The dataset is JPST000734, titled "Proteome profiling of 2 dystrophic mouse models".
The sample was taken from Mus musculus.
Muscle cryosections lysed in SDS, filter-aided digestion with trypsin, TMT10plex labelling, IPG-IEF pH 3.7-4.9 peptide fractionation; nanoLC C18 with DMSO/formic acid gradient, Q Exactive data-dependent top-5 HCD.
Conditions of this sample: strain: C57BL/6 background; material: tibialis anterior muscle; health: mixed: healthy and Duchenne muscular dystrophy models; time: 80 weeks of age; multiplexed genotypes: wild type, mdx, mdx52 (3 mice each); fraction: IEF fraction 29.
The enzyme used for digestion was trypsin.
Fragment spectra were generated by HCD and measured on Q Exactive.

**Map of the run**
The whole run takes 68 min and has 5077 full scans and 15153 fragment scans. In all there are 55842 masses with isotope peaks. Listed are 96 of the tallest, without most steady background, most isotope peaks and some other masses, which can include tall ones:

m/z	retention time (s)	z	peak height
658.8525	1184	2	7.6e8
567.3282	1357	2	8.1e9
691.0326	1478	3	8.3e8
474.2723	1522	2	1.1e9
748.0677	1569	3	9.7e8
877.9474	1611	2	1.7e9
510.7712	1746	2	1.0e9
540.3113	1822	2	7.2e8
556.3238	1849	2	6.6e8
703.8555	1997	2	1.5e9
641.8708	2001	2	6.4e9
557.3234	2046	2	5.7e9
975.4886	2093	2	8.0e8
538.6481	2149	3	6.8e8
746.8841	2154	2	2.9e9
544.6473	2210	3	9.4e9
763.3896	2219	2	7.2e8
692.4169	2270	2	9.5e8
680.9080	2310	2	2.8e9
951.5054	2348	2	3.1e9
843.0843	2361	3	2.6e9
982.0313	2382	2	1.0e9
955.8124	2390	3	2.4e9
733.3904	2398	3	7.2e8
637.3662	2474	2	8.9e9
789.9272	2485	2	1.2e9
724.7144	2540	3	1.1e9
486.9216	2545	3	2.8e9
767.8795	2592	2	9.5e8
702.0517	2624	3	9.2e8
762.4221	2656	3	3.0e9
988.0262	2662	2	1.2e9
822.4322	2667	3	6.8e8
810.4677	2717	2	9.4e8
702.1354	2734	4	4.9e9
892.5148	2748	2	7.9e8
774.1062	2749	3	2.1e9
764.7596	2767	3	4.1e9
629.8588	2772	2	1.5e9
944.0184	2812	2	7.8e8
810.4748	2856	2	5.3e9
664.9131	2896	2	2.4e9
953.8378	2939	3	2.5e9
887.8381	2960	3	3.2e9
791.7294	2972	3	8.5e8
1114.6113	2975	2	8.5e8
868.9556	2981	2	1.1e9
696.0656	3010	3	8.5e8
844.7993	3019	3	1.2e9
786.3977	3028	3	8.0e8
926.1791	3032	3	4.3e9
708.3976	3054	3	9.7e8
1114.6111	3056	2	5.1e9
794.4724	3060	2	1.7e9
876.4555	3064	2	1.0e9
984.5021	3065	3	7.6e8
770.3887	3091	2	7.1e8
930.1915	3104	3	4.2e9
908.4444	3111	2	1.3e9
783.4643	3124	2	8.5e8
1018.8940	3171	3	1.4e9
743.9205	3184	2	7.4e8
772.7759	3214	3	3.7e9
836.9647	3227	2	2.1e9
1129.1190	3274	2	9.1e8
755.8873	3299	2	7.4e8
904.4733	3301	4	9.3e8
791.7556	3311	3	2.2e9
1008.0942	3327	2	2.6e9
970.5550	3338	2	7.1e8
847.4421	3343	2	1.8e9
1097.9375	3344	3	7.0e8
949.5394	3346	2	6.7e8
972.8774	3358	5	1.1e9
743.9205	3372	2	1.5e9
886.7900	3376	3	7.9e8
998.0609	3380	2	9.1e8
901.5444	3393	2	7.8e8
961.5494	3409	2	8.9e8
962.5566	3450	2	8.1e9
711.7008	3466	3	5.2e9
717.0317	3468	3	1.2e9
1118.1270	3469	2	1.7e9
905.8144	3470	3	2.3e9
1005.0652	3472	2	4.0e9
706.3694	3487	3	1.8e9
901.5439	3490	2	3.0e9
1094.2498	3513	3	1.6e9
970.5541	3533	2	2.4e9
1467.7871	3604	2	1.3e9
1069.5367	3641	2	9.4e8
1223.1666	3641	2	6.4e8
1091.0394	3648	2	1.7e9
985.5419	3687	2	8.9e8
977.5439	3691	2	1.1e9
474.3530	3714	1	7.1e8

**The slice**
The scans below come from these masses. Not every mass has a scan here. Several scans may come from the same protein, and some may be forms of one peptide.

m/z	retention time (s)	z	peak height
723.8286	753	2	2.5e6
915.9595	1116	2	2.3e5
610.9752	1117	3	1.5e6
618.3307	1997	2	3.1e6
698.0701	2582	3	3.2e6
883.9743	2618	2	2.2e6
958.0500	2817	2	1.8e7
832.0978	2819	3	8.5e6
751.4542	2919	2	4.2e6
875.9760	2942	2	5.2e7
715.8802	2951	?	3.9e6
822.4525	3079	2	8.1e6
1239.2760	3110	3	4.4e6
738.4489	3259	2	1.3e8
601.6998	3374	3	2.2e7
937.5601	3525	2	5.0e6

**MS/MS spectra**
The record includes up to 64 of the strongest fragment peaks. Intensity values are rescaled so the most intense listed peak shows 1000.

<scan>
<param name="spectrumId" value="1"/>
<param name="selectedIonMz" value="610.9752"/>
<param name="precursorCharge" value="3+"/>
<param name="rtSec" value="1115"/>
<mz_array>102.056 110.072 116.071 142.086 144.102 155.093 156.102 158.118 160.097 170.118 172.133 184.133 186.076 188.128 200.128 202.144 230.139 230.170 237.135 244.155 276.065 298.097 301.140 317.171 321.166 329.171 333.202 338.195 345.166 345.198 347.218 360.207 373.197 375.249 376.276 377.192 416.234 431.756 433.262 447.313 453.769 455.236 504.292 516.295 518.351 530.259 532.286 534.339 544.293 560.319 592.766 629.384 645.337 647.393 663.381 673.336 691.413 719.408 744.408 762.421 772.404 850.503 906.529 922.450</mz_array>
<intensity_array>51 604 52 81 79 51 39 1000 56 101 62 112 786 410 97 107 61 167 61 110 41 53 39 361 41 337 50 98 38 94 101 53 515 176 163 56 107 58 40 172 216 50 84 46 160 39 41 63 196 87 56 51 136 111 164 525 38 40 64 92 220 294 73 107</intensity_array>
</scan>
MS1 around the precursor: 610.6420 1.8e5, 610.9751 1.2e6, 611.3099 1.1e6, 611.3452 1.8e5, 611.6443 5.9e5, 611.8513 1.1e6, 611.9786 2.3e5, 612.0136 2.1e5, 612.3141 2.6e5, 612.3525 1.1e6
Peptide matches: {"(+229.16)-DAQEVHC(+57.02)DEAAK(+229.16)": "99%"}
Protein: Biotinidase (Btd, Q8CIF4)
Peak labels: imm E (102.056), imm H (110.072), cleaved tag (230.170), b1 (345.198), y5-17(2+) (373.197), y1 (376.276), b2 (416.234), y2 (447.313), b6(2+) (455.236), a3 (516.295), y3 (518.351), y7(2+) (530.259), b3 (544.293), b8(2+) (592.766), y4-18 (629.384), a4 (645.337), y4 (647.393), b4 (673.336), y5-18 (744.408), y5 (762.421), b5 (772.404), y6 (922.450)

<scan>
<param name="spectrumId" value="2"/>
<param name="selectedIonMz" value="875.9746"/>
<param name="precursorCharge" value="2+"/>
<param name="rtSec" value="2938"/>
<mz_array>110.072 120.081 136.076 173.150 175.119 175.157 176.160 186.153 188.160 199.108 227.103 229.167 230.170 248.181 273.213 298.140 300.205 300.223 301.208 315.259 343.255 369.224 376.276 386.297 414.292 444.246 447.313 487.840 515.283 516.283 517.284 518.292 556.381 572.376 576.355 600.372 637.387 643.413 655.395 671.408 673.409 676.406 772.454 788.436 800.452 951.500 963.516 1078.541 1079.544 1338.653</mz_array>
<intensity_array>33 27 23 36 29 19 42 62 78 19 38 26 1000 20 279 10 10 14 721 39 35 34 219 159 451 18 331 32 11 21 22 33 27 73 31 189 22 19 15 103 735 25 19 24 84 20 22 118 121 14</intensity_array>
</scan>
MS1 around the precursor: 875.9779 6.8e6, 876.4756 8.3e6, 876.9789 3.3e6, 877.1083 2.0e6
Peptide matches: {"(+229.16)-AIWAEYDPEAK(+229.16)": "99%"}
Protein: Voltage-dependent L-type calcium channel subunit alpha-1S (Cacna1s, Q02789)
Peak labels: imm Y (136.076), internal PE-28 (199.108), internal PE (227.103), cleaved tag (230.170), a1 (273.213), internal PEA (298.140), b1 (301.208), y1 (376.276), a2 (386.297), b2 (414.292), y2 (447.313), a3 (572.376), y3 (576.355), b3 (600.372), a4 (643.413), y4-18 (655.395), b4 (671.408), y4 (673.409), a5 (772.454), y5 (788.436), b5 (800.452), y6 (951.500), b6 (963.516), b7 (1078.541), b7 M+1 (1079.544)

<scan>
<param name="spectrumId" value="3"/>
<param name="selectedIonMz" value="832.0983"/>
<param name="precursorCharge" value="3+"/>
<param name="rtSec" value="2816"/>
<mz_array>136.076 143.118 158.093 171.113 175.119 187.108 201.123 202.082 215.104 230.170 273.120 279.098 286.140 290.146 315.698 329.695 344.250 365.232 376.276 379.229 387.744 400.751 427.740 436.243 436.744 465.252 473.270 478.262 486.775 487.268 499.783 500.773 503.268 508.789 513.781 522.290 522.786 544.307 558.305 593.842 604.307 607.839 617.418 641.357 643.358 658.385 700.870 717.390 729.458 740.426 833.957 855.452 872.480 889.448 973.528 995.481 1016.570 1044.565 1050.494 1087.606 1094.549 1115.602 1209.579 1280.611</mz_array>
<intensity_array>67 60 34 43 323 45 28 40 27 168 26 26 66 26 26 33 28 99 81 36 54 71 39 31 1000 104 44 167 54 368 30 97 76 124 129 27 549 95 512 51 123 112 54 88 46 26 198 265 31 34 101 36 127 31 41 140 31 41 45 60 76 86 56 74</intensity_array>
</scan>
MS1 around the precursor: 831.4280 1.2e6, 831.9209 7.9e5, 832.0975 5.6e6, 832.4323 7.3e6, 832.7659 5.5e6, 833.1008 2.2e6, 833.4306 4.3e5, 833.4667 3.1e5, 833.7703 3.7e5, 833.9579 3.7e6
Peptide matches: {"(+229.16)-RGTGGVDTAAVADVYDISNIDR": "99%"}
Protein: Creatine kinase S-type, mitochondrial (Ckmt2, Q6P8J7)
Peak labels: imm Y (136.076), internal AV-28 (143.118), y1-17 (158.093), internal AV (171.113), y1 (175.119), internal VD-28 (187.108), internal IS (201.123), internal SN (202.082), internal VD (215.104), cleaved tag (230.170), y2-17 (273.120), internal YD (279.098), internal VAD (286.140), y2 (290.146), b5(2+) (329.695), b6(2+) (379.229), b7-18(2+) (427.740), b7(2+) (436.744), b8-18(2+) (478.262), b8(2+) (487.268), b9-18(2+) (513.781), b9(2+) (522.786), b10(2+) (558.305), y5 (604.307), b11(2+) (607.839), b5-17 (641.357), b12(2+) (643.358), b5 (658.385), b13(2+) (700.870), y6 (717.390), b6-17 (740.426), b7-17 (855.452), b7 (872.480), b16(2+) (889.448), b8 (973.528), y8 (995.481), a9 (1016.570), b9 (1044.565), a10 (1087.606), y9 (1094.549), b10 (1115.602), y10 (1209.579), y11 (1280.611)

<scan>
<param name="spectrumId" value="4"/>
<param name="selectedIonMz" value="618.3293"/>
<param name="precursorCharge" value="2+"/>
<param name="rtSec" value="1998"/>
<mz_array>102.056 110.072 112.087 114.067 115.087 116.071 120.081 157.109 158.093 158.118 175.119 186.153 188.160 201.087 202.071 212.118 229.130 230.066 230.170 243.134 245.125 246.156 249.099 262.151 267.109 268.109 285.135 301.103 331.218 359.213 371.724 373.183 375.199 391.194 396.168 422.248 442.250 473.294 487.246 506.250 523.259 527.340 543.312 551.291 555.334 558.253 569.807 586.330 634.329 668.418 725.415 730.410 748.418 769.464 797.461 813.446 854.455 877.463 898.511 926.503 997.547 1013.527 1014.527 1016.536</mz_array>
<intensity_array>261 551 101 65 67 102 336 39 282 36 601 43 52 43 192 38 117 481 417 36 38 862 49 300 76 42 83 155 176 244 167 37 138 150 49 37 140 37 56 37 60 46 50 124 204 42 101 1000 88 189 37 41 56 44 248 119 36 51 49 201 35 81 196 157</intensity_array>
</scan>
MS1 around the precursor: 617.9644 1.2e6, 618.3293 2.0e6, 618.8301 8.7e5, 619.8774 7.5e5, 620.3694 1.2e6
Peptide matches: {"(+229.16)-EM(+15.99)LLEEAR": "98%"}
Protein: Cell cycle progression protein 1 (Ccpg1, Q640L3)
Peak labels: imm E (102.056), imm R-17 (112.087), y1-18 (157.109), y1-17 (158.093), y1 (175.119), y2-17 (229.130), cleaved tag (230.170), y2 (246.156), a1 (331.218), b1 (359.213), y3 (375.199), b2-64 (442.250), b2 (506.250), b3-64 (555.334), precursor-64(2+) (586.330), b4-64 (668.418), y6 (730.410), b5-64 (797.461), y7-64 (813.446), b6-64 (926.503), b7-64 (997.547)

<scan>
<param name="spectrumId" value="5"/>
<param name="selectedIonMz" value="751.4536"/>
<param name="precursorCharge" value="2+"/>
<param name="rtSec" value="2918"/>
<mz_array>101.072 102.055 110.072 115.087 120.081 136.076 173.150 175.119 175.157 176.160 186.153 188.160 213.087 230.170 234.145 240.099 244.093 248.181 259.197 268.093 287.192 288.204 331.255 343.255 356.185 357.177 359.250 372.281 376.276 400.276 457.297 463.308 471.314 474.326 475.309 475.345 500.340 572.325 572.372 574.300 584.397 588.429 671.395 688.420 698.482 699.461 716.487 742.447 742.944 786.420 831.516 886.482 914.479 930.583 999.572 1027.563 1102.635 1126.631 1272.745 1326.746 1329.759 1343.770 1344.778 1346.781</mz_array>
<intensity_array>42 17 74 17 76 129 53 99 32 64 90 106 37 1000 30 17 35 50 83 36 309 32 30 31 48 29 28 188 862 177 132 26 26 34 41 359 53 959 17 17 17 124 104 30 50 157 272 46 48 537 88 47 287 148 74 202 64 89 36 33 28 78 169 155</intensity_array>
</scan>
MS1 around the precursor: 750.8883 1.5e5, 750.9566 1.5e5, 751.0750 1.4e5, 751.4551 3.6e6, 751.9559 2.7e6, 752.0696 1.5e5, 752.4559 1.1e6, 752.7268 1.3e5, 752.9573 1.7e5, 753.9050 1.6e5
Peptide matches: {"(+229.16)-GLGDVDQLVK(+229.16)": "99%"}
Protein: Lipoprotein lipase (Lpl, P11152)
Peak labels: imm Q (101.072), cleaved tag (230.170), internal DQ (244.093), a1 (259.197), b1 (287.192), internal DQL (357.177), y1-17 (359.250), a2 (372.281), y1 (376.276), b2 (400.276), b3 (457.297), y2 (475.345), b4 (572.325), y3 (588.429), b5 (671.395), y4-18 (698.482), y4-17 (699.461), y4 (716.487), precursor-18(2+) (742.447), precursor-17(2+) (742.944), b6 (786.420), y5 (831.516), a7 (886.482), b7 (914.479), y6 (930.583), a8 (999.572), b8 (1027.563), y8 (1102.635), b9 (1126.631)

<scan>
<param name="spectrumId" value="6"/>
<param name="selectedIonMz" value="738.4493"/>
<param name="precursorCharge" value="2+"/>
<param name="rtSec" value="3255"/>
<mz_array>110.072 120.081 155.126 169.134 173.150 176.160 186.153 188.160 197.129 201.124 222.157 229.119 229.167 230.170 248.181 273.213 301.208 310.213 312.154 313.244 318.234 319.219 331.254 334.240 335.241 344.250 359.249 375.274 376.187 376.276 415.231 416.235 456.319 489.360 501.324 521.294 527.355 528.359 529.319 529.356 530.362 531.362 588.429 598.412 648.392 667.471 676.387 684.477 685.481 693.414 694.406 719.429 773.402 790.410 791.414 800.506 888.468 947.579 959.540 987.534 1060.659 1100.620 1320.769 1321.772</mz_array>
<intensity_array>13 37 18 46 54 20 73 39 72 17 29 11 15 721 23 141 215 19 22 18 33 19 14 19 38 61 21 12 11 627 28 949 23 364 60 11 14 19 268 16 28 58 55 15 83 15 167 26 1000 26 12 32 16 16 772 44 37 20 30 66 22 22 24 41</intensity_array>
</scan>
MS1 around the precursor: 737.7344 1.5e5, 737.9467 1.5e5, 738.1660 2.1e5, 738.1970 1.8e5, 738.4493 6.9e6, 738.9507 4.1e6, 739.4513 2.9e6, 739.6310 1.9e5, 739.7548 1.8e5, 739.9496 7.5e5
Peptide matches: {"(+229.16)-ADLFDPVIK(+229.16)": "99%"}
Protein: Creatine kinase S-type, mitochondrial (Ckmt2, Q6P8J7)
Peak labels: imm F (120.081), internal PV-28 (169.134), internal PV (197.129), internal DL-28 (201.124), internal DL (229.119), cleaved tag (230.170), a1 (273.213), b1 (301.208), internal PVI (310.213), internal DPV (312.154), y1-17 (359.249), internal DLF (376.187), y1 (376.276), b2 (416.235), y2 (489.360), a3 (501.324), b3 (529.319), y3 (588.429), a4 (648.392), y4-18 (667.471), b4 (676.387), y4 (685.481), b5-18 (773.402), b5 (791.414), y5 (800.506), b6 (888.468), y6 (947.579), a7 (959.540), b7 (987.534), y7 (1060.659), b8 (1100.620)

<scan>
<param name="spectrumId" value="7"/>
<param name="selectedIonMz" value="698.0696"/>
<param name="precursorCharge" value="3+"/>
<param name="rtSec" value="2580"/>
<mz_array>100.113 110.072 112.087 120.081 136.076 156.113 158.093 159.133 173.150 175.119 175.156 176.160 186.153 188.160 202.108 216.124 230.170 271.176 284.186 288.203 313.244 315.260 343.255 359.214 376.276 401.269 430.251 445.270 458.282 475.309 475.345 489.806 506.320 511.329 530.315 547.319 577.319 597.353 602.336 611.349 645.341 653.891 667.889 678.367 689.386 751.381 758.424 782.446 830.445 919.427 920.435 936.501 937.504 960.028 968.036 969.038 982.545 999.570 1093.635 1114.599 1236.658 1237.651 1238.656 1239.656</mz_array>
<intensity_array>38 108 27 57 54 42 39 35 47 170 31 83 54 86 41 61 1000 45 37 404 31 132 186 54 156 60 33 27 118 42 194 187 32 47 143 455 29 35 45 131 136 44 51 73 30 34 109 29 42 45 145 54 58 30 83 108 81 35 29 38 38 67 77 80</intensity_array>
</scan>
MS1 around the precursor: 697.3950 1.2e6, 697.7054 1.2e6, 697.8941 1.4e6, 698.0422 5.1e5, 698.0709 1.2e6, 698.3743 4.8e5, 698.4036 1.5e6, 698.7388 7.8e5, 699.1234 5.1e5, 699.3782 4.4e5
Peptide matches: {"(+229.16)-LYK(+229.16)DDQLLDD(-18.01)GK(+229.16)": "85%", "something unlisted": "15%"}
Protein: Elongin-B (Elob, P62869)
Peak labels: imm Y (136.076), cleaved tag (230.170), a1 (315.260), b1 (343.255), y1 (376.276), b4(2+) (489.806), b2 (506.320), y3 (530.315), b5(2+) (547.319), b6(2+) (611.349), y4 (645.341), b7(2+) (667.889), internal YK(+229.16)DD (751.381), y5 (758.424), y7-17 (982.545), y7 (999.570), b5 (1093.635), y8 (1114.599)

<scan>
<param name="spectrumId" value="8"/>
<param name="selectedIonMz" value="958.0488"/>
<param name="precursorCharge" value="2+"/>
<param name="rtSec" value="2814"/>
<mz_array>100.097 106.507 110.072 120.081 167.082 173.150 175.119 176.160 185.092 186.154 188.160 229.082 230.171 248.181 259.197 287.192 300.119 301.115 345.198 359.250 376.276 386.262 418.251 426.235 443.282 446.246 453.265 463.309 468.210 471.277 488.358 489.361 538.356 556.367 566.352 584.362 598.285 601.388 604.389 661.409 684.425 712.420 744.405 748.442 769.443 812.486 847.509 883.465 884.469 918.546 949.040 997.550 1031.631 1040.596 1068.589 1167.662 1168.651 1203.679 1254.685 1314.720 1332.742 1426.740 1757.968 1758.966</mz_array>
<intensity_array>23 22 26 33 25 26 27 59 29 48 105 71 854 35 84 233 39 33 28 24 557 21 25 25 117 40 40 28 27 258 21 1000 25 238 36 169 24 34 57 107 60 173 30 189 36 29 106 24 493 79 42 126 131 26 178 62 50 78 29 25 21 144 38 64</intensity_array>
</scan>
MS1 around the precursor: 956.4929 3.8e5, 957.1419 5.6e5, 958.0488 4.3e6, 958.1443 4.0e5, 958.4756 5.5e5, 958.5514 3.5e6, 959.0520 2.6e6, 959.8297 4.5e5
Peptide matches: {"(+229.16)-GPSLQGDLAVSGDIK(+229.16)": "99%"}
Protein: AHNAK nucleoprotein (Ahnak, E9Q616)
Peak labels: internal PS-18 (167.082), internal PS (185.092), cleaved tag (230.171), a1 (259.197), b1 (287.192), internal QGD (301.115), y1-17 (359.250), y1 (376.276), internal PSLQ (426.235), a3 (443.282), b3-18 (453.265), b3 (471.277), y2 (489.361), a4 (556.367), b4-18 (566.352), b4 (584.362), internal PSLQGD (598.285), y3 (604.389), y4 (661.409), a5 (684.425), b5 (712.420), y5 (748.442), b6 (769.443), y6 (847.509), b7 (884.469), y7 (918.546), precursor-18(2+) (949.040), b8 (997.550), y8 (1031.631), a9 (1040.596), b9 (1068.589), b10 (1167.662), y10 (1203.679), b11 (1254.685), y11-17 (1314.720), b13 (1426.740)

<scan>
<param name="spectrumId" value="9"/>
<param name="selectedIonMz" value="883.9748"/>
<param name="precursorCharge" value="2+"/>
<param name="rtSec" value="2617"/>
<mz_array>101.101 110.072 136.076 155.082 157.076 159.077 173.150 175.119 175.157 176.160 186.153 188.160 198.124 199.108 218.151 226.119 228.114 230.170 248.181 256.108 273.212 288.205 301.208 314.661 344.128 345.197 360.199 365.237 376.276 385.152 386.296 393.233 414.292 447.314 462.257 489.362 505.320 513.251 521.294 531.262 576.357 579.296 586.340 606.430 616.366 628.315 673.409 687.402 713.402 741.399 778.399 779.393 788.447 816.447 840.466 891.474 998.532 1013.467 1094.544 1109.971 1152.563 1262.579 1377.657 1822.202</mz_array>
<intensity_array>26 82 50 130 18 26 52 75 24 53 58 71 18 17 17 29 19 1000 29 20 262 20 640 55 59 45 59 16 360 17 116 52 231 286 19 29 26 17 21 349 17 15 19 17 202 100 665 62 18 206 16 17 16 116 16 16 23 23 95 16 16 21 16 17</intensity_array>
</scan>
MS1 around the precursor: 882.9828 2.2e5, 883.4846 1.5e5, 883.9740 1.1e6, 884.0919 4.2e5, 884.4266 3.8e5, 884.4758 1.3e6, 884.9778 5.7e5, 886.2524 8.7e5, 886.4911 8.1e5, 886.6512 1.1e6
Against scan 2, the neutral mass is about 16.00 Da heavier. Recurring here: scan 2's b1, b2, y1, y2, y3 and y4. Shifted by that mass: scan 2's b3 to 616.366, b4 to 687.402, b5 to 816.447, b7 to 1094.544.
Peptide matches: {"(+229.16)-AIW(+15.99)AEYDPEAK(+229.16)": "90%"}
Protein: Voltage-dependent L-type calcium channel subunit alpha-1S (Cacna1s, Q02789)
Peak labels: imm Y (136.076), cleaved tag (230.170), a1 (273.212), b1 (301.208), y1 (376.276), a2 (386.296), b2 (414.292), y2 (447.314), y3 (576.357), b3 (616.366), y4 (673.409), b4 (687.402), a5 (788.447), b5 (816.447), b7 (1094.544)

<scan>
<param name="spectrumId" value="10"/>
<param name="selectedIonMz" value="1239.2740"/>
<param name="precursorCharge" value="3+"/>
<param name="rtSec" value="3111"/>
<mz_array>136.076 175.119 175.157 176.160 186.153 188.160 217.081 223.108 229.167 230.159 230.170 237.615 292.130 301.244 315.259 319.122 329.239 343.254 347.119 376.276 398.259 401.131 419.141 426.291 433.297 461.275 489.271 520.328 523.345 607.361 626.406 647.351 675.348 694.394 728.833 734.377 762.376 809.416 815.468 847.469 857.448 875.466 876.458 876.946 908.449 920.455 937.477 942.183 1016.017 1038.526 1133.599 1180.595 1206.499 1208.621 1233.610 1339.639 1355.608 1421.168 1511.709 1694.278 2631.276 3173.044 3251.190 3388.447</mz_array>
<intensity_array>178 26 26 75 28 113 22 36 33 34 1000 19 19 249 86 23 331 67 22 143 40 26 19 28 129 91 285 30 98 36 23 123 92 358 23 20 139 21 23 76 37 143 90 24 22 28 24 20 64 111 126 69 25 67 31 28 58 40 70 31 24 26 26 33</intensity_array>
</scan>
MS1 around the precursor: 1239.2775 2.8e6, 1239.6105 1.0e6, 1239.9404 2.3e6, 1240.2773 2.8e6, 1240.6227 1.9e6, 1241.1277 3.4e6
Peptide matches: {"(+229.16)-VC(+57.02)WSLYSDDTVESYQLSYRPVQDSSSGK(+229.16) at M+1": "75%", "(+229.16)-VC(+57.02)WSLYSDDTVESYQ(+0.98)LSYRPVQDSSSGK(+229.16)": "20%"}
Protein: Fibronectin type III and SPRY domain-containing protein 2 (Fsd2, Q8BZ52)
Peak labels (first sequence): imm Y (136.076), internal DT (217.081), cleaved tag (230.170), internal YQ (292.130), a1 (301.244), internal SSSG (319.122), b1 (329.239), internal C(+57.02)W (347.119), y1 (376.276), internal SDDT (419.141), y2 (433.297), a2 (461.275), b2 (489.271), y3 (520.328), y4 (607.361), a3 (647.351), b3 (675.348), y5 (694.394), b4 (762.376), y6 (809.416), a5 (847.469), b5-18 (857.448), b5 (875.466), y7-17 (920.455), y7 (937.477), y16(2+) (1016.017), b6 (1038.526), y9 (1133.599), y19(2+) (1180.595), b9 (1355.608), y25-18(2+) (1511.709)

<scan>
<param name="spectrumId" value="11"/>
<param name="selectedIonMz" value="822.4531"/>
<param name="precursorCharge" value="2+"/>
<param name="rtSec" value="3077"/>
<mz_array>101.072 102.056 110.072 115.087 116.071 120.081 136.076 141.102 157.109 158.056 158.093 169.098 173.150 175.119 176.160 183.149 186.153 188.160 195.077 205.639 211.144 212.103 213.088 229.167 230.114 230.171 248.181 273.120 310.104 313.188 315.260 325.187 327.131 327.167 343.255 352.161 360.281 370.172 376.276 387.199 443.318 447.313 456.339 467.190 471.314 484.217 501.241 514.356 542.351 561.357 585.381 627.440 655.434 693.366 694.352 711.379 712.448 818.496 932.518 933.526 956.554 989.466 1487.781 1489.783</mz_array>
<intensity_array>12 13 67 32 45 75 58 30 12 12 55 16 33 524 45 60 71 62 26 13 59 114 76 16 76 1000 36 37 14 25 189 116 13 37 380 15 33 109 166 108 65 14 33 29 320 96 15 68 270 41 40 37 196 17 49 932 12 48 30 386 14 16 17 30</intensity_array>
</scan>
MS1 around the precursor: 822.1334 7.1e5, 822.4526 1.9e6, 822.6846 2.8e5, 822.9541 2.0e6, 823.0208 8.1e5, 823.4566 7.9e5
Peptide matches: {"(+229.16)-LQALYDPINPDR": "50%", "(+229.16)-IQALYDPINPDR": "50%"}
Protein: Transmembrane protein 143 (Tmem143, Q8VD26)
Peak labels (first sequence): imm Q (101.072), imm Y (136.076), y1-18 (157.109), y1-17 (158.093), y1 (175.119), internal PI-28 (183.149), internal PI (211.144), internal NP (212.103), internal DP (213.088), cleaved tag (230.171), y2-17 (273.120), internal QAL (313.188), a1 (315.260), internal PIN (325.187), internal NPD (327.131), b1 (343.255), y3-17 (370.172), y3 (387.199), a2 (443.318), b2 (471.314), y4-17 (484.217), y4 (501.241), a3 (514.356), b3 (542.351), a4 (627.440), b4 (655.434), y6-18 (693.366), y6-17 (694.352), y6 (711.379), b5 (818.496), b6 (933.526), y8 (989.466)

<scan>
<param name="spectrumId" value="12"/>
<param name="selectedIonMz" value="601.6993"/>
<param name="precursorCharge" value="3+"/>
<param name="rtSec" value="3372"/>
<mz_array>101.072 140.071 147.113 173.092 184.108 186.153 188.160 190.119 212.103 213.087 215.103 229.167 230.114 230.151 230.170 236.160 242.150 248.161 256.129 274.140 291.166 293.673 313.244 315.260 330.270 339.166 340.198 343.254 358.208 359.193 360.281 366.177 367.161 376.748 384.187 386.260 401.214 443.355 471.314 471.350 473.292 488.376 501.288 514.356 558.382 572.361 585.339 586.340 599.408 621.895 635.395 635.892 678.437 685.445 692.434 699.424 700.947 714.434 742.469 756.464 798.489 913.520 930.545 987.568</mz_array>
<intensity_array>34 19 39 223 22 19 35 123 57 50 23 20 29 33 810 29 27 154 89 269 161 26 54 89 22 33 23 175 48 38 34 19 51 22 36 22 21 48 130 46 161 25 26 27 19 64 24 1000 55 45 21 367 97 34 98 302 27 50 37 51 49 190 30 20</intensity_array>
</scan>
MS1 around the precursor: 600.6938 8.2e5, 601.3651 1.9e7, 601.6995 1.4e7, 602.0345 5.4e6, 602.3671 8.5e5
Peptide matches: no confident match

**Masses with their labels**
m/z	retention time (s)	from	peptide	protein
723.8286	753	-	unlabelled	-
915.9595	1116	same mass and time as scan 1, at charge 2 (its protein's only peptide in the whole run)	(+229.16)-DAQEVHC(+57.02)DEAAK(+229.16)	Btd (rests on one peptide)
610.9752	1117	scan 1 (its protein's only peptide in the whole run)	(+229.16)-DAQEVHC(+57.02)DEAAK(+229.16)	Btd (rests on one peptide)
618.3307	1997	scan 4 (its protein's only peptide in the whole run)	(+229.16)-EM(+15.99)LLEEAR	Ccpg1 (rests on one peptide)
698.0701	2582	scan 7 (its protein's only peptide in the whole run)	(+229.16)-LYK(+229.16)DDQLLDD(-18.01)GK(+229.16)	Elob (rests on one peptide)
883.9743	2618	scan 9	(+229.16)-AIW(+15.99)AEYDPEAK(+229.16)	Cacna1s
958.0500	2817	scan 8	(+229.16)-GPSLQGDLAVSGDIK(+229.16)	Ahnak
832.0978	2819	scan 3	(+229.16)-RGTGGVDTAAVADVYDISNIDR	Ckmt2
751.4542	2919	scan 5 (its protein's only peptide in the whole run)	(+229.16)-GLGDVDQLVK(+229.16)	Lpl (rests on one peptide)
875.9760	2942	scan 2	(+229.16)-AIWAEYDPEAK(+229.16)	Cacna1s
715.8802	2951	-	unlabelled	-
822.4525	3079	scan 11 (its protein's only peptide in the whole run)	(+229.16)-LQALYDPINPDR (I or L uncertain)	Tmem143 (rests on one peptide)
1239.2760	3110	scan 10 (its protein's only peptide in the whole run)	(+229.16)-VC(+57.02)WSLYSDDTVESYQLSYRPVQDSSSGK(+229.16) at M+1 (uncertain)	Fsd2 (rests on one peptide)
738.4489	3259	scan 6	(+229.16)-ADLFDPVIK(+229.16)	Ckmt2
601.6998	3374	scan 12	unlabelled	-
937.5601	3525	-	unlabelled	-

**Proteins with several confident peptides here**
- Scans 3 and 6: 2 peptides of Creatine kinase S-type, mitochondrial (Ckmt2, Q6P8J7). These scans cover residues 120-128 and 354-375 of its 419 residues.